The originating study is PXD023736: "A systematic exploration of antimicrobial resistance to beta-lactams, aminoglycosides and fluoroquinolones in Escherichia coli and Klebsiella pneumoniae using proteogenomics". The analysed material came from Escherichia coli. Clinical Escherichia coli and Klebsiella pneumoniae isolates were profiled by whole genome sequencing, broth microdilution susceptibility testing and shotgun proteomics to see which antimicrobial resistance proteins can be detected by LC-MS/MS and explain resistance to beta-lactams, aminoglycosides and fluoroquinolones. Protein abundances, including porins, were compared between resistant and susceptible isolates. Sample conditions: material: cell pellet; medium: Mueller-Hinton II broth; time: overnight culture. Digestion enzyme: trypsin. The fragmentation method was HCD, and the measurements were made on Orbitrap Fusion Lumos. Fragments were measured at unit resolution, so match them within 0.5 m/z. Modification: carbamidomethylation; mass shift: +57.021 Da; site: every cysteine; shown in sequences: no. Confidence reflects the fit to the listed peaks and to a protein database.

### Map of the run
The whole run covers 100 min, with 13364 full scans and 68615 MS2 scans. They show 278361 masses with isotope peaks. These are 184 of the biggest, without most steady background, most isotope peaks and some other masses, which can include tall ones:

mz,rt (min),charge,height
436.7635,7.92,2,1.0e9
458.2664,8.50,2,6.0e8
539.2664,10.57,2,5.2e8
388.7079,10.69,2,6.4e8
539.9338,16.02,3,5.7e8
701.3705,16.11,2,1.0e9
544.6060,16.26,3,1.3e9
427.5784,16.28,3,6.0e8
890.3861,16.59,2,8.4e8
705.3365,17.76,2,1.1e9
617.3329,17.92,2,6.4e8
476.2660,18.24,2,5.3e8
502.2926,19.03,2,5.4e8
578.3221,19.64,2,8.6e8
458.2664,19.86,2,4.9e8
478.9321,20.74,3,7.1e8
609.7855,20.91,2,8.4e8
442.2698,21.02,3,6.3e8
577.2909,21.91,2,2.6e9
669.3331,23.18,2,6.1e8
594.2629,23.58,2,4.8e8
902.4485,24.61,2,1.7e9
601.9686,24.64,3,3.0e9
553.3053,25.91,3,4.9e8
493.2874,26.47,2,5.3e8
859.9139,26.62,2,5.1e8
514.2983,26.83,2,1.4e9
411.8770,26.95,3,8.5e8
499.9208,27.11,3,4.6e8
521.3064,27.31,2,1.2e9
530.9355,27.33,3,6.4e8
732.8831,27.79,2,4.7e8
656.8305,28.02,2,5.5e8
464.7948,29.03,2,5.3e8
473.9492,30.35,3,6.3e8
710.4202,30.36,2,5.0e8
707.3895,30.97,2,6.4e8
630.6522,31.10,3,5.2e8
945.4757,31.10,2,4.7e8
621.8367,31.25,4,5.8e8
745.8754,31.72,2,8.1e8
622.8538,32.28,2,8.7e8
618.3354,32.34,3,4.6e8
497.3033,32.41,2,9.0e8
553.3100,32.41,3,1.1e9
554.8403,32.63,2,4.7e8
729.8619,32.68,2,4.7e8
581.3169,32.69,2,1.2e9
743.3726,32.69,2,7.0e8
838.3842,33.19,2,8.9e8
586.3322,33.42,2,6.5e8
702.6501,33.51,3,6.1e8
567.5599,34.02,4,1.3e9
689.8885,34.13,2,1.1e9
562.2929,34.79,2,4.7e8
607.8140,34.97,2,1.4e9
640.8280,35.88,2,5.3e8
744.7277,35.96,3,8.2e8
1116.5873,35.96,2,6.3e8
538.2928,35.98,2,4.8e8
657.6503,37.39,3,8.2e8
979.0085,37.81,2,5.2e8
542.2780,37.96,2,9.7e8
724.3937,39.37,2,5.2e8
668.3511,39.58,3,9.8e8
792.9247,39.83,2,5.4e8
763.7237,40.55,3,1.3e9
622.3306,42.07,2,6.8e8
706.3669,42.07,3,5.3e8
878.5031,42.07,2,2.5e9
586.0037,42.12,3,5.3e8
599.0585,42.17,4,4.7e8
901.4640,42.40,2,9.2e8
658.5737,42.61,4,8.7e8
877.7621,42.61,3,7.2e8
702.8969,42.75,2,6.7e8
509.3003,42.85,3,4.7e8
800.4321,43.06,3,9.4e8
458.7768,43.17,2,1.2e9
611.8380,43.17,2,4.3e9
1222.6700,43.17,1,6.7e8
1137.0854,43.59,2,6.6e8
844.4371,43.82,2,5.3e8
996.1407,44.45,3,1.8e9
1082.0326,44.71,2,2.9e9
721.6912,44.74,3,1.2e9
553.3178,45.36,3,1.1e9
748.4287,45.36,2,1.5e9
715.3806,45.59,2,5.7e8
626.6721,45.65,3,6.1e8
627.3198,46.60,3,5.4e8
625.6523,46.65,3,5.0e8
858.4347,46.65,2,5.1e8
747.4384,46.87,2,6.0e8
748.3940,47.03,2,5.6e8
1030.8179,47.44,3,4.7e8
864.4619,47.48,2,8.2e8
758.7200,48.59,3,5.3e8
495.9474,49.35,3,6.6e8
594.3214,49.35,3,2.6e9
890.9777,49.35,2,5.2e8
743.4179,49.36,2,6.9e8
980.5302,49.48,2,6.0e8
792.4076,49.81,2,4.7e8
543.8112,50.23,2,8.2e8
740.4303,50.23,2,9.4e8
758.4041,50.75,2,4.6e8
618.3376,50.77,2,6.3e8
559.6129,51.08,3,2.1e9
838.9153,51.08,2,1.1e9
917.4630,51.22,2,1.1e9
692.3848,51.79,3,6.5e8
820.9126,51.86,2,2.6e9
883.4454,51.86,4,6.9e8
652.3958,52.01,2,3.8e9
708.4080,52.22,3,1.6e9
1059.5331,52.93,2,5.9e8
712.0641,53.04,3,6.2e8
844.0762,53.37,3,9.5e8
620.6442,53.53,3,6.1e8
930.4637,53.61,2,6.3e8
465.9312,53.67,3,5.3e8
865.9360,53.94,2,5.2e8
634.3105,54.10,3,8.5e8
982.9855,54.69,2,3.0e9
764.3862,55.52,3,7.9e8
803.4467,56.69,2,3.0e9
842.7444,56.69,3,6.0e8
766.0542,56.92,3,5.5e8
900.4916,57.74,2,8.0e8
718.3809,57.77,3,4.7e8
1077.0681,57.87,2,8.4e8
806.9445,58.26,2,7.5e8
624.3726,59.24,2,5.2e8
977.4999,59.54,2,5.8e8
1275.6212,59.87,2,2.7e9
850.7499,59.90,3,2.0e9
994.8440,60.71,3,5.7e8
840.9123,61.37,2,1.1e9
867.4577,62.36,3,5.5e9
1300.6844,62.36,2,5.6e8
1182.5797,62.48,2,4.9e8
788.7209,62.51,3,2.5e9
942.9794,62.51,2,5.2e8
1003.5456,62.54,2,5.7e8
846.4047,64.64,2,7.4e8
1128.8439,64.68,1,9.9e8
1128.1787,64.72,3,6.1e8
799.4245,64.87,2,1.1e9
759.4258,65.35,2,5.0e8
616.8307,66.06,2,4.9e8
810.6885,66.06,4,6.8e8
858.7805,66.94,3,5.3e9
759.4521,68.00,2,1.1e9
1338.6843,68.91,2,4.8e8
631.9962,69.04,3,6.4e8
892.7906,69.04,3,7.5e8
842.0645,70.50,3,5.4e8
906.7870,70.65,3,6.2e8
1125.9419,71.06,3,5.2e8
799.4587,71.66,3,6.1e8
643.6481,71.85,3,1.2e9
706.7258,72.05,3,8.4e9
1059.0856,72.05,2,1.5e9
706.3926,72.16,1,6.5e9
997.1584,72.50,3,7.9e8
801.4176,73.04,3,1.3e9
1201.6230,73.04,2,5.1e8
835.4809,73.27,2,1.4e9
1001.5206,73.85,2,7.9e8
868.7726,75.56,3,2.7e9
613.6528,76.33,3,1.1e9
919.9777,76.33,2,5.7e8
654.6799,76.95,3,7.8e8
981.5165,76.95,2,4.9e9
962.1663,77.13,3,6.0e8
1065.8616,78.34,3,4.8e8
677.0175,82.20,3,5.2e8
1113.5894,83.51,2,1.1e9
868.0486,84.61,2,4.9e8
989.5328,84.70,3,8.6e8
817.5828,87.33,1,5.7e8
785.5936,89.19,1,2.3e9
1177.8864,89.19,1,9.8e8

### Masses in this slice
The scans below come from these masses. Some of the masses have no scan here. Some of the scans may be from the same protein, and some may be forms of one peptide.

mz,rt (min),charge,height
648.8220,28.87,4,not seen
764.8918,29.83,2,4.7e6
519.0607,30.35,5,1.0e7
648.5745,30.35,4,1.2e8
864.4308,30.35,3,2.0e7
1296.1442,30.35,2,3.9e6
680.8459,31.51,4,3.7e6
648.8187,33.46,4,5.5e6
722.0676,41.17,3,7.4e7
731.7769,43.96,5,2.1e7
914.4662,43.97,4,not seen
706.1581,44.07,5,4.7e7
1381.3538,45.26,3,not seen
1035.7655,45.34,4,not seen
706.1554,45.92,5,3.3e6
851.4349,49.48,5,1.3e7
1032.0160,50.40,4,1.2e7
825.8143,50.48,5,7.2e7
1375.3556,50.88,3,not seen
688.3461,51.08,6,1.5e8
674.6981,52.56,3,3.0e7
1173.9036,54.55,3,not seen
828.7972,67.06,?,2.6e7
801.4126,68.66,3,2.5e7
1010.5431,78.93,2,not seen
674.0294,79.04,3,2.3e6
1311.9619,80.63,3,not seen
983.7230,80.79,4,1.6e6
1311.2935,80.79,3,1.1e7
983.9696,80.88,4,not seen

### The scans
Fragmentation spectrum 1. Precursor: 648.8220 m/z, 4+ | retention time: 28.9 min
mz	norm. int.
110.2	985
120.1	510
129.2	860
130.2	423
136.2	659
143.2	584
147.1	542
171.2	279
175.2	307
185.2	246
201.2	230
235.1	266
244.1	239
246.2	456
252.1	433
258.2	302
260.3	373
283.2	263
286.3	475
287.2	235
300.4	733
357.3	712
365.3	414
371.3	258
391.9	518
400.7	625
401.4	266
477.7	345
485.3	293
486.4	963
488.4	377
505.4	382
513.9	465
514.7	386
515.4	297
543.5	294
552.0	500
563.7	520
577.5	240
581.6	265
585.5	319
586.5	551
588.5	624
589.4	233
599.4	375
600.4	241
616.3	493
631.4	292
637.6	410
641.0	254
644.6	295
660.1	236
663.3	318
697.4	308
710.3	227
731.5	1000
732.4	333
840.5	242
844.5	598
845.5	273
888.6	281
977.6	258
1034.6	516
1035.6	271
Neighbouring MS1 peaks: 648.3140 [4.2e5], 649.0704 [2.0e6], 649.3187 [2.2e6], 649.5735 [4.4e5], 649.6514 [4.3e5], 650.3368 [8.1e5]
Plausible peptides: {"HNLPHNSLN[Deamidated]FVFHGGSGSTAQEIK": "85%", "none of these": "15%"}
Protein: Fructose-bisphosphate aldolase class 2 (fbaA, P0AB72)
Labelled peaks: 110.2 -> immonium H | 120.1 -> immonium F | 147.1 -> y1 | 235.1 -> b2-NH3 | 252.1 -> b2 | 260.3 -> y2 | 300.4 -> b5²⁺ | 357.3 -> b6²⁺ | 365.3 -> b3 | 371.3 -> y3-H2O | 577.5 -> y12-H2O²⁺ | 586.5 -> y12²⁺ | 588.5 -> y5 | 589.4 -> y5 isotope | 599.4 -> b5 | 644.6 -> parent-H2O⁴⁺ | 660.1 -> y13²⁺ | 840.5 -> y16²⁺ | 977.6 -> y10 | 1034.6 -> y11 | 1035.6 -> y11 isotope

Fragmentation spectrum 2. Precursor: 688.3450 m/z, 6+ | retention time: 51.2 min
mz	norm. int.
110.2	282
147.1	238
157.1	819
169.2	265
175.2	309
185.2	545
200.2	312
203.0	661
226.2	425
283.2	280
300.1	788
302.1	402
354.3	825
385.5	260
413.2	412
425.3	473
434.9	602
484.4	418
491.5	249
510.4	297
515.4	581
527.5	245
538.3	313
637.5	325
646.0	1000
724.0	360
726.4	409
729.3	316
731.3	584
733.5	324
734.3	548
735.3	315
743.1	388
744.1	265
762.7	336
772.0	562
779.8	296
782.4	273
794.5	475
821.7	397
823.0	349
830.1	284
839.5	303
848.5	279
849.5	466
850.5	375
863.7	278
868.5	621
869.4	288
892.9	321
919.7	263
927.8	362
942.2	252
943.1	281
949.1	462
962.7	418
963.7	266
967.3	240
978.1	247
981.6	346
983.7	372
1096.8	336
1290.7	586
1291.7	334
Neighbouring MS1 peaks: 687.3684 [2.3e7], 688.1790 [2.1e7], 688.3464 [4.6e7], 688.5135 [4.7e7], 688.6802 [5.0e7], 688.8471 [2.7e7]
Plausible peptides: {"SDVPQGAAILGAISGAHHVHQMAEHYGVPVILHTDHCAK as its M+1 isotope": "80%", "SDVPQGAAILGAISGAHHVHQ[Deamidated]MAEHYGVPVILHTDHCAK": "5%"}
Deamidation and a 13C precursor both add about 1 Da.
Protein: Fructose-bisphosphate aldolase class 2 (fbaA, P0AB72)
Labelled peaks for the leading candidate: 110.2 -> immonium H | 147.1 -> y1 | 175.2 -> a2 | 200.2 -> y2-H2O | 203.0 -> b2 | 302.1 -> b3 | 434.9 -> y7²⁺ | 491.5 -> y8²⁺ | 515.4 -> y4 | 646.0 -> y11²⁺ | 724.0 -> y13²⁺ | 726.4 -> b8 | 731.3 -> y6 | 839.5 -> b9 | 868.5 -> y7 | 869.4 -> y7 isotope | 943.1 -> y25-H2O³⁺ or y25-NH3³⁺ | 949.1 -> y25³⁺ | 978.1 -> y26³⁺ or b29³⁺ | 981.6 -> y8 | 1290.7 -> y11 | 1291.7 -> y11 isotope

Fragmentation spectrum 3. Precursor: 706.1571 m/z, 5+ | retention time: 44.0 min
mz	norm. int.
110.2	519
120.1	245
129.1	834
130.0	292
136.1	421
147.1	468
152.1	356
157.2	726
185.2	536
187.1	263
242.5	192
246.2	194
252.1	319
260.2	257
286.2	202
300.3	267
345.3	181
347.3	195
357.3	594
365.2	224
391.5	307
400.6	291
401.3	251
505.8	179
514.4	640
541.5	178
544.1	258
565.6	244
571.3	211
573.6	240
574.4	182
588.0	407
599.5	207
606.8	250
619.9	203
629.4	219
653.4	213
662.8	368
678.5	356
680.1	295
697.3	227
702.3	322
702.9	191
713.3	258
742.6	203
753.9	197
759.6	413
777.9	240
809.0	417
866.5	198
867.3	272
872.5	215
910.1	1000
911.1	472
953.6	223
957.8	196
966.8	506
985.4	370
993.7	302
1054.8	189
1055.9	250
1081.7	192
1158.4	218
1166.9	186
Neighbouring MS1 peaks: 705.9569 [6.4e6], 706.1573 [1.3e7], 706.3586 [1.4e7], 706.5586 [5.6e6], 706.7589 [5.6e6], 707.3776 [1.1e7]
Plausible peptides: {"HNLPHNSLNFVFHGGSGSTAQEIKDSVSYGVVK as its M+1 isotope": "80%", "none of these": "20%"}
Protein: Fructose-bisphosphate aldolase class 2 (fbaA, P0AB72), if the peptide is right
Labelled peaks: 110.2 -> immonium H | 120.1 -> immonium F | 129.1 -> y1-H2O | 136.1 -> immonium Y | 147.1 -> y1 | 246.2 -> y2 | 252.1 -> b2 | 300.3 -> b5²⁺ | 345.3 -> y3 | 357.3 -> b6²⁺ | 365.2 -> b3 | 400.6 -> b7²⁺ | 514.4 -> b9²⁺ | 541.5 -> y10²⁺ | 571.3 -> a5 or y16³⁺ | 588.0 -> b10²⁺ | 599.5 -> b5 | 702.3 -> parent-H2O⁵⁺ | 713.3 -> b6 | 953.6 -> y9 | 985.4 -> y20²⁺ | 993.7 -> b19-H2O²⁺ | 1054.8 -> y30³⁺ | 1081.7 -> y10 | 1166.9 -> b22²⁺

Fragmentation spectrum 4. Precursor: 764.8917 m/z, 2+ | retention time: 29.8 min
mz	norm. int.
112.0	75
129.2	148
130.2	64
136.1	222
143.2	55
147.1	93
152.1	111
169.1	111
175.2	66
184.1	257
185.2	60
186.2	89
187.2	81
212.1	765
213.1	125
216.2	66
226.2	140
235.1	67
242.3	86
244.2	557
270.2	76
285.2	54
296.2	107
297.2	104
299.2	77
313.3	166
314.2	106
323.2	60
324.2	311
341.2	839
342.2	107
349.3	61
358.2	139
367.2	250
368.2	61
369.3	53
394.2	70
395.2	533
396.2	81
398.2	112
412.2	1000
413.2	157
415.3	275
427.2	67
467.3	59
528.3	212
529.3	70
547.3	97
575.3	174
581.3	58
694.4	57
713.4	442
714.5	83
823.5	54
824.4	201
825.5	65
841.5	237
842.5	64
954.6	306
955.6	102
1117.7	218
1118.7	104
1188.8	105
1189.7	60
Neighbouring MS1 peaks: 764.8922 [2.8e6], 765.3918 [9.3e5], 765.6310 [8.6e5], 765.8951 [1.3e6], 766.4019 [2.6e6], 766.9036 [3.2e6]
Plausible peptides: {"[Delta:H(2)C(2)]-ANEAYLQGQLGNPK": "80%", "none of these": "20%"}
Protein: Fructose-bisphosphate aldolase class 2 (fbaA, P0AB72), if the peptide is right
Labelled peaks: 129.2 -> y1-H2O | 136.1 -> immonium Y | 147.1 -> y1 | 184.1 -> a2 | 212.1 -> b2 | 226.2 -> y2-H2O | 244.2 -> y2 | 313.3 -> a3 | 323.2 -> b3-H2O | 324.2 -> b3-NH3 | 341.2 -> b3 | 358.2 -> y3 | 394.2 -> b4-H2O | 395.2 -> b4-NH3 | 396.2 -> b4-NH3 isotope | 398.2 -> y4-NH3 | 412.2 -> b4 | 413.2 -> b4 isotope | 415.3 -> y4 | 528.3 -> y5 | 529.3 -> y5 isotope | 547.3 -> a5 | 575.3 -> b5 | 713.4 -> y7 | 714.5 -> y7 isotope | 823.5 -> y8-H2O | 824.4 -> y8-NH3 | 825.5 -> y8-NH3 isotope | 841.5 -> y8 | 842.5 -> y8 isotope | 954.6 -> y9 | 955.6 -> y9 isotope | 1117.7 -> y10 | 1118.7 -> y10 isotope | 1188.8 -> y11 | 1189.7 -> y11 isotope

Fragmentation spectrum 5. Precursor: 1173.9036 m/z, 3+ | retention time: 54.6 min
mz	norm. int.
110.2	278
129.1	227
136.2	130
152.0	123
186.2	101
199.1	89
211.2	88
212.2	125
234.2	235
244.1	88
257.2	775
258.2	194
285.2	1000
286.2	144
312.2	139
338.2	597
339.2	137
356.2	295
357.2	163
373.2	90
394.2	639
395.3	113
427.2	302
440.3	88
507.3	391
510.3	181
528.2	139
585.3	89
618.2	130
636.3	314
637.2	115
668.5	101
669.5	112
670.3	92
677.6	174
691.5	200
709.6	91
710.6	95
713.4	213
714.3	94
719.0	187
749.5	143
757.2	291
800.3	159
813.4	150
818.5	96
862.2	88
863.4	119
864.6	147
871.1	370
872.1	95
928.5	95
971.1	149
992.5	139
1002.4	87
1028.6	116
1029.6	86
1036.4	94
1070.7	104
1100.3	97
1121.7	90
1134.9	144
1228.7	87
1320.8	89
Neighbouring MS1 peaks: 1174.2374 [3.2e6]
Plausible peptides: {"HFAATGKPLFSSHMIDLSEESLQENIEICSK as its M+1 isotope": "90%"}
Protein: Fructose-bisphosphate aldolase class 2 (fbaA, P0AB72)
Labelled peaks: 234.2 -> y2 | 257.2 -> a2 | 285.2 -> b2 | 338.2 -> b3-H2O | 356.2 -> b3 | 394.2 -> y3 | 395.3 -> y3 isotope | 427.2 -> b4 | 507.3 -> y4 | 510.3 -> b5-H2O | 528.2 -> b5 | 585.3 -> b6 | 636.3 -> y5 | 637.2 -> y5 isotope | 691.5 -> b13²⁺ | 713.4 -> b7 | 714.3 -> b7 isotope | 749.5 -> y6 | 813.4 -> b15²⁺ | 863.4 -> y7 | 871.1 -> b16²⁺ | 971.1 -> b18²⁺ | 992.5 -> y8 | 1070.7 -> b10 | 1100.3 -> b20²⁺ | 1320.8 -> y11

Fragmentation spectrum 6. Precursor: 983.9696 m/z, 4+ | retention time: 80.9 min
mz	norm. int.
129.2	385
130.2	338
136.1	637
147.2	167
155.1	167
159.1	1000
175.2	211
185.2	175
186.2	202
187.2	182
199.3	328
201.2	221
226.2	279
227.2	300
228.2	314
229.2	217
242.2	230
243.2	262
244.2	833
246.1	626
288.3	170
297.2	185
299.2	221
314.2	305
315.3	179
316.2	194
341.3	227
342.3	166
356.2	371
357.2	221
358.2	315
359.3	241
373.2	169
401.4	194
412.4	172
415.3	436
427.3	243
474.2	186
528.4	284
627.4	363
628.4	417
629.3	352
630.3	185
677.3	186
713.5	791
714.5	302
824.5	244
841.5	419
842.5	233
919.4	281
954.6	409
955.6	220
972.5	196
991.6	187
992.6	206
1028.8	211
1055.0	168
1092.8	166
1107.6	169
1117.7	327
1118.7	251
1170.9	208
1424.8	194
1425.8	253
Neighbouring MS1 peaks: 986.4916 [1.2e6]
Plausible peptides: {"MNIDTDTQWATWEGVLNYYKANEAYLQGQLGNPK as its M+1 isotope": "40%", "MNIDTDTQWATWEGVLNYYKAN[Deamidated]EAYLQGQLGNPK": "25%", "MNIDTDTQWATWEGVLN[Deamidated]YYKANEAYLQGQLGNPK": "20%", "none of these": "15%"}
Deamidation and a 13C precursor both add about 1 Da.
Protein: Fructose-bisphosphate aldolase class 2 (fbaA, P0AB72)
Labelled peaks for the leading candidate: 129.2 -> y1-H2O | 136.1 -> immonium Y | 147.2 -> y1 | 159.1 -> immonium W | 226.2 -> y2-H2O | 227.2 -> y2-NH3 | 244.2 -> y2 | 246.1 -> b2 | 288.3 -> b5²⁺ | 341.3 -> b3-H2O or y3-NH3 | 358.2 -> y3 | 415.3 -> y4 | 474.2 -> b4 | 528.4 -> y5 | 713.5 -> y7 | 714.5 -> y7 isotope | 841.5 -> y8 | 842.5 -> y8 isotope | 919.4 -> b8 | 954.6 -> y9 | 955.6 -> y9 isotope | 1092.8 -> y19²⁺ | 1117.7 -> y10 | 1118.7 -> y10 isotope | 1170.9 -> y21²⁺

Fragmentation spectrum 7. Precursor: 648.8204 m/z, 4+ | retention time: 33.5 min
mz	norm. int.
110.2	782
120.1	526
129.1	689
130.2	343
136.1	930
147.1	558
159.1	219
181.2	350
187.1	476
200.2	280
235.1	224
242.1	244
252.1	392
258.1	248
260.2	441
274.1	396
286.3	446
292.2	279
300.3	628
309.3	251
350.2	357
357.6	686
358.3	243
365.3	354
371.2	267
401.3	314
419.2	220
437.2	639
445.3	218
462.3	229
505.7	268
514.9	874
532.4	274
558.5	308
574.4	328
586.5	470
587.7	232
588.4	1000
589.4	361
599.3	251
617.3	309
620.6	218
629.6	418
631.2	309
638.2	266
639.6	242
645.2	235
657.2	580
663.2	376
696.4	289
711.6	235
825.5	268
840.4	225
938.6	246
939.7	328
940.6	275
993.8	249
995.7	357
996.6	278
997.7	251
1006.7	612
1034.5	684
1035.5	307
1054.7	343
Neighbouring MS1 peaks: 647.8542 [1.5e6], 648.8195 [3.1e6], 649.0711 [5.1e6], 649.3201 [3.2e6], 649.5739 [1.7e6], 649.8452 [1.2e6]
Plausible peptides: {"HNLPHNSLN[Deamidated]FVFHGGSGSTAQEIK": "50%", "HNLPHN[Deamidated]SLNFVFHGGSGSTAQEIK": "45%"}
Localization is not certain.
Protein: Fructose-bisphosphate aldolase class 2 (fbaA, P0AB72)
Labelled peaks for the leading candidate: 110.2 -> immonium H | 120.1 -> immonium F | 129.1 -> y1-H2O | 147.1 -> y1 | 235.1 -> b2-NH3 | 242.1 -> y2-H2O | 252.1 -> b2 | 260.2 -> y2 | 300.3 -> b5²⁺ | 365.3 -> b3 | 371.2 -> y3-H2O | 445.3 -> b4-NH3 | 462.3 -> b4 | 514.9 -> b9²⁺ | 558.5 -> b15³⁺ | 586.5 -> y12²⁺ | 588.4 -> y5 | 589.4 -> y5 isotope | 599.3 -> b5 | 696.4 -> b6-NH3 | 711.6 -> b12²⁺ | 840.4 -> y16²⁺ | 1034.5 -> y11 | 1035.5 -> y11 isotope

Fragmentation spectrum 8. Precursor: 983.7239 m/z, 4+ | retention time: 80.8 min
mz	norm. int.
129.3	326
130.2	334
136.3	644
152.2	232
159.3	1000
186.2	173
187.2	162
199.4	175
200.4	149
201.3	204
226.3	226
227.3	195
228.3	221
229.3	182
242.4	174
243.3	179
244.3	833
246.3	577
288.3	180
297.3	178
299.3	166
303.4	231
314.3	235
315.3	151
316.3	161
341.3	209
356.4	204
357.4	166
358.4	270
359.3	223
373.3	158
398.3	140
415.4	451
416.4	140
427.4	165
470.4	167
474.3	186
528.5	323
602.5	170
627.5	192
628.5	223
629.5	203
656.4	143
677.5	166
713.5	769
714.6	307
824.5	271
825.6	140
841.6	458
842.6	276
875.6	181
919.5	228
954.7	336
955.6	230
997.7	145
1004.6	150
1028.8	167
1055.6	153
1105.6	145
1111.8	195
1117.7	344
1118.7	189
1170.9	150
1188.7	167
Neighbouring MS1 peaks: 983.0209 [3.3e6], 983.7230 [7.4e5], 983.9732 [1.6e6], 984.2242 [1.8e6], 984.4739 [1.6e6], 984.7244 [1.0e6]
Plausible peptides: {"MNIDTDTQWATWEGVLNYYKANEAYLQGQLGNPK": "90%"}
Protein: Fructose-bisphosphate aldolase class 2 (fbaA, P0AB72)
Labelled peaks: 129.3 -> y1-H2O | 130.2 -> y1-NH3 | 136.3 -> immonium Y | 159.3 -> immonium W | 244.3 -> y2 | 246.3 -> b2 | 341.3 -> y3-NH3 or b3-H2O | 358.4 -> y3 | 398.3 -> y4-NH3 | 415.4 -> y4 | 416.4 -> y4 isotope | 474.3 -> b4 | 528.5 -> y5 | 656.4 -> y6 | 713.5 -> y7 | 714.6 -> y7 isotope | 824.5 -> y8-NH3 | 825.6 -> y8-NH3 isotope | 841.6 -> y8 | 842.6 -> y8 isotope | 919.5 -> b8 | 954.7 -> y9 | 955.6 -> y9 isotope | 1105.6 -> b9 | 1117.7 -> y10 | 1118.7 -> y10 isotope | 1170.9 -> y21²⁺ | 1188.7 -> y11

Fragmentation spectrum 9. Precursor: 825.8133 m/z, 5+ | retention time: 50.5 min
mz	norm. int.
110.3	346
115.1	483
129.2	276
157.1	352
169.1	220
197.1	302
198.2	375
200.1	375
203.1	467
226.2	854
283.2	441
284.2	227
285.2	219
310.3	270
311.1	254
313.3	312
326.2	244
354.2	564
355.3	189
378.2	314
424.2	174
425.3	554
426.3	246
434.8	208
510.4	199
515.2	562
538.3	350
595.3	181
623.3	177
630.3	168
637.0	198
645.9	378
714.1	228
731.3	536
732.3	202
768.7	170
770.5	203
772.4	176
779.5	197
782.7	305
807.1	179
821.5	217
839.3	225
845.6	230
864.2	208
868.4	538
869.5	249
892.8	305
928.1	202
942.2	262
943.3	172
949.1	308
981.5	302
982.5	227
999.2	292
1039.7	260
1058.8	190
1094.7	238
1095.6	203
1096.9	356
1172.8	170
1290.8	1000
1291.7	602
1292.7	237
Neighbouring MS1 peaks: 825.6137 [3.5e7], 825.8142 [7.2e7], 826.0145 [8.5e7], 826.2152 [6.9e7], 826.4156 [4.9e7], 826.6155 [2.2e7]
Plausible peptides: {"SDVPQGAAILGAISGAHHVHQMAEHYGVPVILHTDHCAK as its M+1 isotope": "85%", "none of these": "15%"}
Protein: Fructose-bisphosphate aldolase class 2 (fbaA, P0AB72)
Labelled peaks: 110.3 -> immonium H | 129.2 -> y1-H2O | 200.1 -> y2-H2O or b4²⁺ | 203.1 -> b2 | 378.2 -> y3 | 434.8 -> y7²⁺ | 515.2 -> y4 | 630.3 -> y5 | 645.9 -> y11²⁺ | 731.3 -> y6 | 732.3 -> y6 isotope | 821.5 -> b9-H2O | 839.3 -> b25³⁺ or b9 | 868.4 -> y7 | 869.5 -> y7 isotope | 949.1 -> y25³⁺ | 981.5 -> y8 | 982.5 -> y8 isotope | 1039.7 -> y18²⁺ | 1094.7 -> y9 or y19-H2O²⁺ | 1290.8 -> y11 | 1291.7 -> y11 isotope

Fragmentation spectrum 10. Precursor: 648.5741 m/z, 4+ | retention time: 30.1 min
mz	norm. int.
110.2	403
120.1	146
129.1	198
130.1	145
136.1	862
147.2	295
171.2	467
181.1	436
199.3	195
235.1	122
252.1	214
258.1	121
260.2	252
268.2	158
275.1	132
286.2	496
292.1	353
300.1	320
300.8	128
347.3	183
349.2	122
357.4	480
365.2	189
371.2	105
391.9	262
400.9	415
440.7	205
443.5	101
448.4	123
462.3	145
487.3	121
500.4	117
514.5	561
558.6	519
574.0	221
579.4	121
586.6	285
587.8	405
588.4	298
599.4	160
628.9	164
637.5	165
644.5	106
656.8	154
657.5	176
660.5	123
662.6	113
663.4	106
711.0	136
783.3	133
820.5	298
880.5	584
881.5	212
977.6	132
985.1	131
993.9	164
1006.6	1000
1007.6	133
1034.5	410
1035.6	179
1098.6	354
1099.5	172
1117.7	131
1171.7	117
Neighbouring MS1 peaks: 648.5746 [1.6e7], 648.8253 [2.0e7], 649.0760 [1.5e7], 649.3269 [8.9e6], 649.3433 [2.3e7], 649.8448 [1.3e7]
Relative to scan 1, this peptide measures about 0.99 Da lighter. Recurring here: scan 1's b5²⁺, b6²⁺, y1, y2, y5, y10, y11 and y12²⁺.
Plausible peptides: {"HNLPHNSLNFVFHGGSGSTAQEIK": "99%"}
Protein: Fructose-bisphosphate aldolase class 2 (fbaA, P0AB72)
Labelled peaks: 110.2 -> immonium H | 120.1 -> immonium F | 129.1 -> y1-H2O | 147.2 -> y1 | 235.1 -> b2-NH3 | 252.1 -> b2 | 260.2 -> y2 | 300.1 -> b5²⁺ | 347.3 -> b3-H2O | 357.4 -> b6²⁺ | 365.2 -> b3 | 371.2 -> y3-H2O | 400.9 -> b7²⁺ | 462.3 -> b4 | 514.5 -> b9²⁺ | 586.6 -> y12²⁺ | 587.8 -> b10²⁺ | 588.4 -> y5 | 599.4 -> b5 | 637.5 -> b11²⁺ | 711.0 -> b12²⁺ or y20³⁺ | 783.3 -> y15²⁺ or b7-NH3 | 977.6 -> y10 | 1034.5 -> y11 | 1035.6 -> y11 isotope | 1171.7 -> y12

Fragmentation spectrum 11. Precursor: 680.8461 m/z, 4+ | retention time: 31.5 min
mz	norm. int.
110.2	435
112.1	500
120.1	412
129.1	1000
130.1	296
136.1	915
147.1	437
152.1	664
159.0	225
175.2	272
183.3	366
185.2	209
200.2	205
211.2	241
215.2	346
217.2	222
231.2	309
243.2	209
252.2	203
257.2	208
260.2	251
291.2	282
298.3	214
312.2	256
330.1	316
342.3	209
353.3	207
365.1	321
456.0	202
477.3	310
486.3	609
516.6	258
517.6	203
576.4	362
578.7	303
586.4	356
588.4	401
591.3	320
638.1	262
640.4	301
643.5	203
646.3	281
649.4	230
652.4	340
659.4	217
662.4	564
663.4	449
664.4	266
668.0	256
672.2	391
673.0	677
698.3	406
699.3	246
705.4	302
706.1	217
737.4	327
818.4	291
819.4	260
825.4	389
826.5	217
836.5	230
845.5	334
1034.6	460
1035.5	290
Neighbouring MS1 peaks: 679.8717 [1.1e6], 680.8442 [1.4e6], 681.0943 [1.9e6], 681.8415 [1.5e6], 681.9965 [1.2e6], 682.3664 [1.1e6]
Against scan 1, the neutral mass is about 128.10 Da heavier. Recurring here: that scan's y1, y2, y5, y11 and y12²⁺.
Plausible peptides: {"KHN[Deamidated]LPHNSLNFVFHGGSGSTAQEIK": "50%", "KHNLPHN[Deamidated]SLNFVFHGGSGSTAQEIK": "25%", "KHNLPHNSLN[Deamidated]FVFHGGSGSTAQEIK": "15%"}
Localization is not certain.
Protein: Fructose-bisphosphate aldolase class 2 (fbaA, P0AB72)
Labelled peaks for the leading candidate: 110.2 -> immonium H | 120.1 -> immonium F | 129.1 -> y1-H2O | 147.1 -> y1 | 243.2 -> y2-NH3 | 260.2 -> y2 | 353.3 -> a3 | 586.4 -> y12²⁺ | 588.4 -> y5 | 591.3 -> b5 | 649.4 -> b18³⁺ | 652.4 -> b11²⁺ | 1034.6 -> y11 | 1035.5 -> y11 isotope

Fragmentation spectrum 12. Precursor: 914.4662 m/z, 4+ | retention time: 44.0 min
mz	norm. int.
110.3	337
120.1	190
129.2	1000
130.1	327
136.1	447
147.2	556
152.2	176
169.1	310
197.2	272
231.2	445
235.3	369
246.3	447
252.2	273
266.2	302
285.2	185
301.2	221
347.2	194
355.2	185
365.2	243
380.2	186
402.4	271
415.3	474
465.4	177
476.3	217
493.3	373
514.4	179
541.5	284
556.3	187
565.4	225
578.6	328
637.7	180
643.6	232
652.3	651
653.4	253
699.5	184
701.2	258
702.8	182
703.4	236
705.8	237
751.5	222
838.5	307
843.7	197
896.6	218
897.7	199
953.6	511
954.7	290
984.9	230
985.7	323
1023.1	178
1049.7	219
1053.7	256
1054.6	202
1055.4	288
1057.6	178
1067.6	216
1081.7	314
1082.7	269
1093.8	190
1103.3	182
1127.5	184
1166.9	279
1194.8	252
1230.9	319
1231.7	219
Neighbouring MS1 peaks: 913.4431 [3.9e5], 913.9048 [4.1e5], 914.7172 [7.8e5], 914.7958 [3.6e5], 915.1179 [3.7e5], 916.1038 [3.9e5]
Plausible peptides: {"KHNLPHN[Deamidated]SLNFVFHGGSGSTAQEIKDSVSYGVVK": "35%", "KHNLPHNSLNFVFHGGSGSTAQEIKDSVSYGVVK as its M+1 isotope": "30%", "KHNLPHNSLN[Deamidated]FVFHGGSGSTAQEIKDSVSYGVVK": "15%", "KHNLPHNSLNFVFHGGSGSTAQ[Deamidated]EIKDSVSYGVVK": "5%"}
Protein: Fructose-bisphosphate aldolase class 2 (fbaA, P0AB72)
Labelled peaks for the leading candidate: 110.3 -> immonium H | 120.1 -> immonium F | 129.2 -> y1-H2O | 136.1 -> immonium Y | 147.2 -> y1 | 246.3 -> y2 | 266.2 -> b2 | 380.2 -> b3 | 402.4 -> y4 | 465.4 -> b8²⁺ or a4 | 476.3 -> b4-NH3 | 493.3 -> b4 | 541.5 -> y10²⁺ | 565.4 -> y5 | 652.3 -> y6 or b11²⁺ | 702.8 -> y21³⁺ | 751.5 -> y7 | 838.5 -> y8 | 953.6 -> y9 | 954.7 -> y9 isotope | 984.9 -> y20²⁺ | 1053.7 -> y21²⁺ | 1081.7 -> y10 | 1082.7 -> y10 isotope | 1093.8 -> b21-H2O²⁺ | 1127.5 -> y22²⁺ | 1166.9 -> b22²⁺ | 1194.8 -> y11 | 1230.9 -> b23²⁺

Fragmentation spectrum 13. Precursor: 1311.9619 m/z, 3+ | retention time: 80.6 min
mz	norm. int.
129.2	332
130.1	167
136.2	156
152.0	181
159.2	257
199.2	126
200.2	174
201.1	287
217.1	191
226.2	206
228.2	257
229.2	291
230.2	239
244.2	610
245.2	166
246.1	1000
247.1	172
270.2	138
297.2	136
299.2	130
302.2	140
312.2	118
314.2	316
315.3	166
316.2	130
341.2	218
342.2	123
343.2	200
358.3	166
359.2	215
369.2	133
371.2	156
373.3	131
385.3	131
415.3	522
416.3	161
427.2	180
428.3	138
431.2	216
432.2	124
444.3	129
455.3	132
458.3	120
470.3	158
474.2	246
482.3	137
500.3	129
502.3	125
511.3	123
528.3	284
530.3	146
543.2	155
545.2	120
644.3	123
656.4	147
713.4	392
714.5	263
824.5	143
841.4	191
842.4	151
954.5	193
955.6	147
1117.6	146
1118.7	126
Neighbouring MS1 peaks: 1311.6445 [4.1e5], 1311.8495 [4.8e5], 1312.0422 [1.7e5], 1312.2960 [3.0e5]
Plausible peptides: {"MNIDTDTQWATWEGVLNYYKANEAYLQGQLGNPK as its M+2 isotope": "80%", "none of these": "20%"}
Protein: Fructose-bisphosphate aldolase class 2 (fbaA, P0AB72), if the peptide is right
Labelled peaks: 129.2 -> y1-H2O | 136.2 -> immonium Y | 159.2 -> immonium W | 226.2 -> y2-H2O | 244.2 -> y2 | 246.1 -> b2 | 341.2 -> y3-NH3 or b3-H2O | 358.3 -> y3 | 359.2 -> b3 | 415.3 -> y4 | 416.3 -> y4 isotope | 474.2 -> b4 | 511.3 -> y5-NH3 | 528.3 -> y5 | 656.4 -> y6 | 713.4 -> y7 | 841.4 -> y8 | 954.5 -> y9 | 955.6 -> y9 isotope | 1117.6 -> y10 | 1118.7 -> y10 isotope

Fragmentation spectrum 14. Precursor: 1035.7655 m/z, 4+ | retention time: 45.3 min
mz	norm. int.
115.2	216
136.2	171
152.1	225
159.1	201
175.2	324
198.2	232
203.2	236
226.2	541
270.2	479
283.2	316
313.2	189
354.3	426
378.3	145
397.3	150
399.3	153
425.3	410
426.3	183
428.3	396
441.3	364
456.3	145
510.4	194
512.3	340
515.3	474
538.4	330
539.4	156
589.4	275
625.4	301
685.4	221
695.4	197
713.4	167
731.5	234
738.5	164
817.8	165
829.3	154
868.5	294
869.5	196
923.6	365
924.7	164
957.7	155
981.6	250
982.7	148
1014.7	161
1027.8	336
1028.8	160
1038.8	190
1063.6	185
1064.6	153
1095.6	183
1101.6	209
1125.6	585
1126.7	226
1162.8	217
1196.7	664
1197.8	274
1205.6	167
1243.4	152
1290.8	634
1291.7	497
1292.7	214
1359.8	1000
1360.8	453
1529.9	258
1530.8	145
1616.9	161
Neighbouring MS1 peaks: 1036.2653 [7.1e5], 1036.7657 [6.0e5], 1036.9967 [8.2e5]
Plausible peptides: {"SDVPQGAAILGAISGAHHVHQM[Oxidation]AEHYGVPVILHTDHCAK": "90%"}
Protein: Fructose-bisphosphate aldolase class 2 (fbaA, P0AB72)
Labelled peaks: 136.2 -> immonium Y | 175.2 -> a2 | 203.2 -> b2 | 378.3 -> y3 | 399.3 -> b4 | 510.4 -> b5-NH3 | 515.3 -> y4 | 695.4 -> y12²⁺ | 713.4 -> y6-H2O | 731.5 -> y6 | 868.5 -> y7 | 869.5 -> y7 isotope | 981.6 -> y8 | 982.7 -> y8 isotope | 1063.6 -> b12-NH3 or y29³⁺ | 1101.6 -> y30³⁺ | 1162.8 -> y32³⁺ | 1205.6 -> y34³⁺ | 1290.8 -> y11 | 1291.7 -> y11 isotope

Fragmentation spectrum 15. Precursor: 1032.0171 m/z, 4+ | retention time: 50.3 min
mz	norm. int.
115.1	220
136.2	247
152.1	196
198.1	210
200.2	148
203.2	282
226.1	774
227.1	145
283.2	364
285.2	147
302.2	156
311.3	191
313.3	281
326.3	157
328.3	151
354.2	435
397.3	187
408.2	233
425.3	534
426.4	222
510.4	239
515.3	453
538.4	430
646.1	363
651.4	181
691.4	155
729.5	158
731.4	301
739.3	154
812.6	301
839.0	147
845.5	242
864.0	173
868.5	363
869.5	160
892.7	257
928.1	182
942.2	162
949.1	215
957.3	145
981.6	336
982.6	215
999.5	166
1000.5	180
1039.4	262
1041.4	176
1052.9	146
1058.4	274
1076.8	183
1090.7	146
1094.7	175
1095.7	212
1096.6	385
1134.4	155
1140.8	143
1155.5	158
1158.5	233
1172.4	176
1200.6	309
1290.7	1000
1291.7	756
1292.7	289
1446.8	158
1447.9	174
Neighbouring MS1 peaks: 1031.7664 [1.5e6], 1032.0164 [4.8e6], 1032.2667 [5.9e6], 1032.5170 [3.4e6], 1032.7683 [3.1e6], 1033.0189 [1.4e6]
Plausible peptides: {"SDVPQGAAILGAISGAHHVHQMAEHYGVPVILHTDHCAK as its M+1 isotope": "90%"}
Protein: Fructose-bisphosphate aldolase class 2 (fbaA, P0AB72)
Labelled peaks: 136.2 -> immonium Y | 200.2 -> y2-H2O or b4²⁺ | 203.2 -> b2 | 302.2 -> b3 | 510.4 -> b5-NH3 | 515.3 -> y4 | 646.1 -> y11²⁺ | 731.4 -> y6 | 868.5 -> y7 | 869.5 -> y7 isotope | 949.1 -> y25³⁺ | 981.6 -> y8 | 982.6 -> y8 isotope | 1039.4 -> y28³⁺ or y18²⁺ | 1058.4 -> y29³⁺ | 1094.7 -> y9 or y19-H2O²⁺ | 1172.4 -> y20²⁺ | 1290.7 -> y11 | 1291.7 -> y11 isotope | 1446.8 -> y13 | 1447.9 -> y13 isotope

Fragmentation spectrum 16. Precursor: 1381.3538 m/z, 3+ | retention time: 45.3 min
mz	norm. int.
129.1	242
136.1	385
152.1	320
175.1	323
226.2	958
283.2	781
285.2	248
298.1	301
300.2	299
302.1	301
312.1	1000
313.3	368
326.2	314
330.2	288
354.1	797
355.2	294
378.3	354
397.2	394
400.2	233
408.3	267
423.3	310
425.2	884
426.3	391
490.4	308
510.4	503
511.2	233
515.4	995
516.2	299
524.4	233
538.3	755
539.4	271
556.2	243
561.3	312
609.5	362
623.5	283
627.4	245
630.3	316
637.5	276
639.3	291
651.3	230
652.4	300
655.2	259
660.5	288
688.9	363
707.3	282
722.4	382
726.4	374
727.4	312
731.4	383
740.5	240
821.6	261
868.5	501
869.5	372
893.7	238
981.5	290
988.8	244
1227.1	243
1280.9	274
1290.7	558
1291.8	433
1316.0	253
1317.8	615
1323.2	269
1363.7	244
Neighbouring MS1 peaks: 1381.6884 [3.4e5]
Plausible peptides: {"SDVPQGAAILGAISGAHHVHQM[Oxidation]AEHYGVPVILHTDHCAK as its M+2 isotope": "90%"}
Protein: Fructose-bisphosphate aldolase class 2 (fbaA, P0AB72)
Labelled peaks: 129.1 -> y1-H2O | 136.1 -> immonium Y | 175.1 -> a2 | 285.2 -> b3-NH3 | 302.1 -> b3 | 378.3 -> y3 | 510.4 -> b5-NH3 | 511.2 -> b5-NH3 isotope | 515.4 -> y4 | 516.2 -> y4 isotope | 630.3 -> y5 | 637.5 -> b7-H2O | 726.4 -> b8 | 731.4 -> y6 | 821.6 -> b9-H2O | 868.5 -> y7 | 981.5 -> y8 | 1290.7 -> y11 | 1291.8 -> y11 isotope

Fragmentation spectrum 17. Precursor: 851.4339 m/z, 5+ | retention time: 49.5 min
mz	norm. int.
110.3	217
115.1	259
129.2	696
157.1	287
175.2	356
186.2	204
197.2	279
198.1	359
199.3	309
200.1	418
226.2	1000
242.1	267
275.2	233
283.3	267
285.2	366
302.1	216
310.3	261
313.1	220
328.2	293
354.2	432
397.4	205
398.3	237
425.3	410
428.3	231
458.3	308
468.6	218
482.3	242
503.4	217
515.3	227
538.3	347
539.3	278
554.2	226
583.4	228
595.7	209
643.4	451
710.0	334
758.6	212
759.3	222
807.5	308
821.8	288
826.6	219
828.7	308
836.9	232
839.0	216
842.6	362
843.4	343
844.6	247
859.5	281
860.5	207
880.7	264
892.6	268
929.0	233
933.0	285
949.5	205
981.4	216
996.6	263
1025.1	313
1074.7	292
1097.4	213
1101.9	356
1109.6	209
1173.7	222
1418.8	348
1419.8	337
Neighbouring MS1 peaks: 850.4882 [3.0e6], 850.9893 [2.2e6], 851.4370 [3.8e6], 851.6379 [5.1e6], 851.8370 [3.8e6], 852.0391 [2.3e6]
Plausible peptides: {"SDVPQGAAILGAISGAHHVHQMAEHYGVPVILHTDHCAKK as its M+1 isotope": "90%"}
Protein: Fructose-bisphosphate aldolase class 2 (fbaA, P0AB72)
Labelled peaks: 110.3 -> immonium H | 129.2 -> y1-H2O | 175.2 -> a2 | 275.2 -> y2 | 302.1 -> b3 | 328.2 -> y3-H2O or b7²⁺ | 643.4 -> y5 | 710.0 -> y12²⁺ | 758.6 -> y6 | 759.3 -> y13²⁺ | 859.5 -> y7 | 996.6 -> y8 | 1109.6 -> y9 | 1418.8 -> y12 | 1419.8 -> y12 isotope

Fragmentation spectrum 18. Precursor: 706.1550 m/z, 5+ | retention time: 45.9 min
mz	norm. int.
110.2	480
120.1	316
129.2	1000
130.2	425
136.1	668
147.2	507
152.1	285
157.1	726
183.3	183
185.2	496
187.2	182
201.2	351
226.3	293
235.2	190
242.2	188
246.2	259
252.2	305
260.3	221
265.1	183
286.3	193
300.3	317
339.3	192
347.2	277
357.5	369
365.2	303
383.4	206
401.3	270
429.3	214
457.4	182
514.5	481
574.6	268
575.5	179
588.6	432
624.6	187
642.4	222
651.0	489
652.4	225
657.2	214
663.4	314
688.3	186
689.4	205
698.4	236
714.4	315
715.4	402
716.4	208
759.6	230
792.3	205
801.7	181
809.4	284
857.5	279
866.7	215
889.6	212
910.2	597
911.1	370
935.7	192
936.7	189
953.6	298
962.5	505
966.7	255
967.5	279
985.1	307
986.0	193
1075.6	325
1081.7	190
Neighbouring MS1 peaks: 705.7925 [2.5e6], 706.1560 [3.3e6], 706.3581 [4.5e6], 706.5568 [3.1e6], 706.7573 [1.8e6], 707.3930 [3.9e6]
Compared with scan 1, the neutral mass is about 934.48 Da heavier. The peaks in common include scan 1's b2, b3, b5²⁺ and y1.
Plausible peptides: {"HNLPHN[Deamidated]SLNFVFHGGSGSTAQEIKDSVSYGVVK": "85%", "none of these": "15%"}
Protein: Fructose-bisphosphate aldolase class 2 (fbaA, P0AB72)
Labelled peaks: 110.2 -> immonium H | 120.1 -> immonium F | 129.2 -> y1-H2O | 136.1 -> immonium Y | 147.2 -> y1 | 183.3 -> b3²⁺ | 235.2 -> b2-NH3 | 246.2 -> y2 | 252.2 -> b2 | 300.3 -> b5²⁺ | 347.2 -> b3-H2O | 365.2 -> b3 | 401.3 -> b7²⁺ | 588.6 -> b10²⁺ | 652.4 -> y6 | 657.2 -> y20³⁺ | 714.4 -> b6 | 953.6 -> y9 | 985.1 -> y20²⁺ | 1081.7 -> y10

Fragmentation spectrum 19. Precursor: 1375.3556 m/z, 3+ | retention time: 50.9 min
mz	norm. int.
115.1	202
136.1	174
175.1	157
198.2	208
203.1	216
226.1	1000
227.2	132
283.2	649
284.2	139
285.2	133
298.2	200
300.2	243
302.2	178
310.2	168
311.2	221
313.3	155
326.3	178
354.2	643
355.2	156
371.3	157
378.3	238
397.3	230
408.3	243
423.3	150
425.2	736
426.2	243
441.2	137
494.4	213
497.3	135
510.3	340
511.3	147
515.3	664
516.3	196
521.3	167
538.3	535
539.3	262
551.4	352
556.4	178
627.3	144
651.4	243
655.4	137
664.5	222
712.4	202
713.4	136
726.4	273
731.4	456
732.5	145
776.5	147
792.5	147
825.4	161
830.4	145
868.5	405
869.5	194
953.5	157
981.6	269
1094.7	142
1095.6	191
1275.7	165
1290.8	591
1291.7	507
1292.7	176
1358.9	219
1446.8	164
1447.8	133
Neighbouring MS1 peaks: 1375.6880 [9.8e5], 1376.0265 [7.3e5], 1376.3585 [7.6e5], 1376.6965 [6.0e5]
Compared with scan 14, the neutral mass is about 15.99 Da lighter. Shared peaks include scan 14's b2, y3, y4, y6, y7, y8 and y11.
Plausible peptides: {"SDVPQGAAILGAISGAHHVHQMAEHYGVPVILHTDHCAK": "90%"}
Protein: Fructose-bisphosphate aldolase class 2 (fbaA, P0AB72)
Labelled peaks: 136.1 -> immonium Y | 175.1 -> a2 | 203.1 -> b2 | 302.2 -> b3 | 371.3 -> a4 | 378.3 -> y3 | 497.3 -> y4-H2O | 510.3 -> b5-NH3 | 511.3 -> b5-NH3 isotope | 515.3 -> y4 | 516.3 -> y4 isotope | 556.4 -> a6 | 655.4 -> b7 | 726.4 -> b8 | 731.4 -> y6 | 732.5 -> y6 isotope | 868.5 -> y7 | 869.5 -> y7 isotope | 981.6 -> y8 | 1094.7 -> y9 | 1290.8 -> y11 | 1291.7 -> y11 isotope | 1358.9 -> y23²⁺ | 1446.8 -> y13 | 1447.8 -> y13 isotope

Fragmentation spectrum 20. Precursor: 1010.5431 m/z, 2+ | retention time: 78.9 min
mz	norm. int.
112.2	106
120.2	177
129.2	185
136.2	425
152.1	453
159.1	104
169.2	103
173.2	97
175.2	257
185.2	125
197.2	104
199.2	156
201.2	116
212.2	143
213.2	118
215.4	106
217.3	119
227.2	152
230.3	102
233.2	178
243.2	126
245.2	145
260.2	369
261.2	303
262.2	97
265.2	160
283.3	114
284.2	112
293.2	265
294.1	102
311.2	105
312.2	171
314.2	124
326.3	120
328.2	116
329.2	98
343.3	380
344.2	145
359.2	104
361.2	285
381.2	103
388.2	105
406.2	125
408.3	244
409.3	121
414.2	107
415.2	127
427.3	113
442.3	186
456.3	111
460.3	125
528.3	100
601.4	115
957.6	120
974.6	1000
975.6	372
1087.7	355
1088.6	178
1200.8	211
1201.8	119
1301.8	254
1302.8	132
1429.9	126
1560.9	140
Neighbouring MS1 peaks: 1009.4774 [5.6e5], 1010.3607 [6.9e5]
Plausible peptides: {"MQTVMQTLLPYLNQALR": "99%"}
Protein: Uncharacterized lipoprotein YceB (yceB, P0AB26)
Labelled peaks: 136.2 -> immonium Y | 175.2 -> y1 | 243.2 -> b2-NH3 | 260.2 -> b2 | 343.3 -> b3-H2O | 359.2 -> y3 | 361.2 -> b3 | 442.3 -> b4-H2O | 460.3 -> b4 | 601.4 -> y5 | 957.6 -> y8-NH3 | 974.6 -> y8 | 975.6 -> y8 isotope | 1087.7 -> y9 | 1088.6 -> y9 isotope | 1200.8 -> y10 | 1201.8 -> y10 isotope | 1301.8 -> y11 | 1302.8 -> y11 isotope | 1429.9 -> y12 | 1560.9 -> y13

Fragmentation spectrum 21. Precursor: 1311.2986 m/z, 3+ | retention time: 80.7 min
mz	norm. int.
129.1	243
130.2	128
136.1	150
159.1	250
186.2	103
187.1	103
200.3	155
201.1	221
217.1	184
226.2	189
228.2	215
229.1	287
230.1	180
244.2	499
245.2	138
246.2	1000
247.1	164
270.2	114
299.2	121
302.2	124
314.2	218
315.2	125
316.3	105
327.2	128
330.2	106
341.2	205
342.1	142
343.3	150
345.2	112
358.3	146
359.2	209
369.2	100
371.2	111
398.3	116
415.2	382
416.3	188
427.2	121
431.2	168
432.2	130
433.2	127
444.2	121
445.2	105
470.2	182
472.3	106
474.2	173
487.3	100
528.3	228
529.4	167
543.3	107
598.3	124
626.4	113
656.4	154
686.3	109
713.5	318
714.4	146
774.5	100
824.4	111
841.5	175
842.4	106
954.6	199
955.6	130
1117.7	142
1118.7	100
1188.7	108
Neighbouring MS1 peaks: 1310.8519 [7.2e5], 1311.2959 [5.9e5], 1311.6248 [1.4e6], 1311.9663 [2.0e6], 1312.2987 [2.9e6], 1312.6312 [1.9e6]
Same neutral mass as scan 8, in a different charge state and at about the same time. Recurring here: scan 8's y4, y5, y6, y7, y8, y9, y10 and y11.
Plausible peptides: {"MNIDTDTQWATWEGVLNYYKANEAYLQGQLGNPK": "90%"}
Protein: Fructose-bisphosphate aldolase class 2 (fbaA, P0AB72)
Labelled peaks: 129.1 -> y1-H2O | 136.1 -> immonium Y | 159.1 -> immonium W | 226.2 -> y2-H2O | 244.2 -> y2 | 246.2 -> b2 | 341.2 -> b3-H2O or y3-NH3 | 358.3 -> y3 | 359.2 -> b3 | 398.3 -> y4-NH3 | 415.2 -> y4 | 474.2 -> b4 | 528.3 -> y5 | 656.4 -> y6 | 713.5 -> y7 | 714.4 -> y7 isotope | 824.4 -> y8-NH3 | 841.5 -> y8 | 842.4 -> y8 isotope | 954.6 -> y9 | 955.6 -> y9 isotope | 1117.7 -> y10 | 1118.7 -> y10 isotope | 1188.7 -> y11

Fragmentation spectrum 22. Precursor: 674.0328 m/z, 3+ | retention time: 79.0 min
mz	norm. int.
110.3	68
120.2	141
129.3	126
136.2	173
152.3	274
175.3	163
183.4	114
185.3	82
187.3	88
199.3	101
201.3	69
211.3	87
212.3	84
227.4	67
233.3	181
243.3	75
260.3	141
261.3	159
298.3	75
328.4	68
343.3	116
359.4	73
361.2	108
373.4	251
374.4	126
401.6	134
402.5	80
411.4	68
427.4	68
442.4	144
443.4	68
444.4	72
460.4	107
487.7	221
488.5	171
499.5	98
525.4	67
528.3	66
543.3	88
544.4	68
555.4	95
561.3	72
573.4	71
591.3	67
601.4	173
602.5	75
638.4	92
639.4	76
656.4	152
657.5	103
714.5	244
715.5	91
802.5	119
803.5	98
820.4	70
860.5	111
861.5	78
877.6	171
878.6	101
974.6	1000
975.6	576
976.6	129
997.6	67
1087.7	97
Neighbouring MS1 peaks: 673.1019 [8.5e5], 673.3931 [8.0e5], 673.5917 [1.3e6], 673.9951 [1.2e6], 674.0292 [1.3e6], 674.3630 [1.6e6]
The same neutral mass as scan 20, in a different charge state and at about the same time. Recurring here: that scan's b2, b3, b4, y1, y3, y5, y8 and y9.
Plausible peptides: {"MQTVMQTLLPYLNQALR": "90%"}
Protein: Uncharacterized lipoprotein YceB (yceB, P0AB26)
Labelled peaks: 136.2 -> immonium Y | 175.3 -> y1 | 260.3 -> b2 | 343.3 -> b3-H2O | 359.4 -> y3 | 361.2 -> b3 | 442.4 -> b4-H2O | 460.4 -> b4 | 487.7 -> y8²⁺ | 573.4 -> b5-H2O | 591.3 -> b5 | 601.4 -> y5 | 602.5 -> y5 isotope | 714.5 -> y6 | 802.5 -> b7-H2O | 820.4 -> b7 | 877.6 -> y7 | 878.6 -> y7 isotope | 974.6 -> y8 | 975.6 -> y8 isotope | 1087.7 -> y9

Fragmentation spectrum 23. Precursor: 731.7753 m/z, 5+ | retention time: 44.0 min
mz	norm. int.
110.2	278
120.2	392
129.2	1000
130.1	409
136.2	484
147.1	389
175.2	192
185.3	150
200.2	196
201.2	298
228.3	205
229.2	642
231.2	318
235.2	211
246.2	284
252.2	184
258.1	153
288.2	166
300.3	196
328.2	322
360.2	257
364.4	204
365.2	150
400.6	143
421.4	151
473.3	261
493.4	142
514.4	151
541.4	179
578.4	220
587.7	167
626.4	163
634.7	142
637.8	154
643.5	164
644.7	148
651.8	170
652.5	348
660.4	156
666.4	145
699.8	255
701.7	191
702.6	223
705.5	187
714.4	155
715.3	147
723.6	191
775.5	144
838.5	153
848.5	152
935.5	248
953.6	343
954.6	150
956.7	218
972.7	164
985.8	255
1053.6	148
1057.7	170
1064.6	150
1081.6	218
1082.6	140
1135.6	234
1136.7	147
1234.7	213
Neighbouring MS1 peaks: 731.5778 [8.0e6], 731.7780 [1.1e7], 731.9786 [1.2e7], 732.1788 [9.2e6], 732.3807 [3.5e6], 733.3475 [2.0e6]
Plausible peptides: {"KHNLPHNSLNFVFHGGSGSTAQEIKDSVSYGVVK as its M+1 isotope": "80%", "none of these": "20%"}
Protein: Fructose-bisphosphate aldolase class 2 (fbaA, P0AB72), if the peptide is right
Labelled peaks: 120.2 -> immonium F | 129.2 -> y1-H2O | 136.2 -> immonium Y | 147.1 -> y1 | 229.2 -> y2-NH3 | 246.2 -> y2 | 328.2 -> y3-NH3 | 364.4 -> b6²⁺ | 421.4 -> b7²⁺ | 493.4 -> b4 | 541.4 -> y10²⁺ | 578.4 -> b10²⁺ | 652.5 -> y6 | 701.7 -> b12²⁺ | 838.5 -> y8 | 953.6 -> y9 | 954.6 -> y9 isotope | 956.7 -> y19²⁺ | 972.7 -> b18²⁺ | 1053.6 -> y21²⁺ | 1057.7 -> b20-H2O²⁺ | 1064.6 -> y10-NH3 | 1081.6 -> y10 | 1082.6 -> y10 isotope

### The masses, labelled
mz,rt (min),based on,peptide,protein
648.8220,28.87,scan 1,HNLPHNSLN[Deamidated]FVFHGGSGSTAQEIK,fbaA
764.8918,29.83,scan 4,[Delta:H(2)C(2)]-ANEAYLQGQLGNPK (uncertain),"fbaA, if the peptide is right"
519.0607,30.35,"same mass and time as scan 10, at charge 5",HNLPHNSLNFVFHGGSGSTAQEIK,fbaA
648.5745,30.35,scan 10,HNLPHNSLNFVFHGGSGSTAQEIK,fbaA
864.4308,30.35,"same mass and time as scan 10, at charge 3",HNLPHNSLNFVFHGGSGSTAQEIK,fbaA
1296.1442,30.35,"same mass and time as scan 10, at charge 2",HNLPHNSLNFVFHGGSGSTAQEIK,fbaA
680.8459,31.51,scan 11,KHN[Deamidated]LPHNSLNFVFHGGSGSTAQEIK (site uncertain),fbaA
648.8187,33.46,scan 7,HNLPHNSLN[Deamidated]FVFHGGSGSTAQEIK (site uncertain),fbaA
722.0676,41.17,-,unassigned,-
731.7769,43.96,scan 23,KHNLPHNSLNFVFHGGSGSTAQEIKDSVSYGVVK as its M+1 isotope (uncertain),"fbaA, if the peptide is right"
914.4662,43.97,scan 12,KHNLPHN[Deamidated]SLNFVFHGGSGSTAQEIKDSVSYGVVK (modification uncertain),fbaA
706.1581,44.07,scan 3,HNLPHNSLNFVFHGGSGSTAQEIKDSVSYGVVK as its M+1 isotope (uncertain),"fbaA, if the peptide is right"
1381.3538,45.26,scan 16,SDVPQGAAILGAISGAHHVHQM[Oxidation]AEHYGVPVILHTDHCAK as its M+2 isotope,fbaA
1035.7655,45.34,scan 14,SDVPQGAAILGAISGAHHVHQM[Oxidation]AEHYGVPVILHTDHCAK,fbaA
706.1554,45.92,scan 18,HNLPHN[Deamidated]SLNFVFHGGSGSTAQEIKDSVSYGVVK,fbaA
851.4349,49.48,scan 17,SDVPQGAAILGAISGAHHVHQMAEHYGVPVILHTDHCAKK as its M+1 isotope,fbaA
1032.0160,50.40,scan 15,SDVPQGAAILGAISGAHHVHQMAEHYGVPVILHTDHCAK as its M+1 isotope,fbaA
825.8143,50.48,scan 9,SDVPQGAAILGAISGAHHVHQMAEHYGVPVILHTDHCAK as its M+1 isotope,fbaA
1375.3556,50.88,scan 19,SDVPQGAAILGAISGAHHVHQMAEHYGVPVILHTDHCAK,fbaA
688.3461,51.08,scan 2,SDVPQGAAILGAISGAHHVHQMAEHYGVPVILHTDHCAK as its M+1 isotope (uncertain),fbaA
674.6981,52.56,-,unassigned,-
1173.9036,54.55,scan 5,HFAATGKPLFSSHMIDLSEESLQENIEICSK as its M+1 isotope,fbaA
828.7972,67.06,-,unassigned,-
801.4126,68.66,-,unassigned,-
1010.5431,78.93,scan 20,MQTVMQTLLPYLNQALR,yceB
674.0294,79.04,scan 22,MQTVMQTLLPYLNQALR,yceB
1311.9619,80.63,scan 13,MNIDTDTQWATWEGVLNYYKANEAYLQGQLGNPK as its M+2 isotope (uncertain),"fbaA, if the peptide is right"
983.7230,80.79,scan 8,MNIDTDTQWATWEGVLNYYKANEAYLQGQLGNPK,fbaA
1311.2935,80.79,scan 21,MNIDTDTQWATWEGVLNYYKANEAYLQGQLGNPK,fbaA
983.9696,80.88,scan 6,MNIDTDTQWATWEGVLNYYKANEAYLQGQLGNPK as its M+1 isotope (uncertain),fbaA

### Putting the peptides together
- Scans 1, 2, 5, 6, 7, 8, 9, 10, 11, 12, 14, 15, 16, 17, 18, 19 and 21: 8 peptides of Fructose-bisphosphate aldolase class 2 (fbaA, P0AB72). These scans cover residues 76-115, 130-160 and 252-319 of its 359 residues. Scans 3, 4, 13 and 23 may belong here too.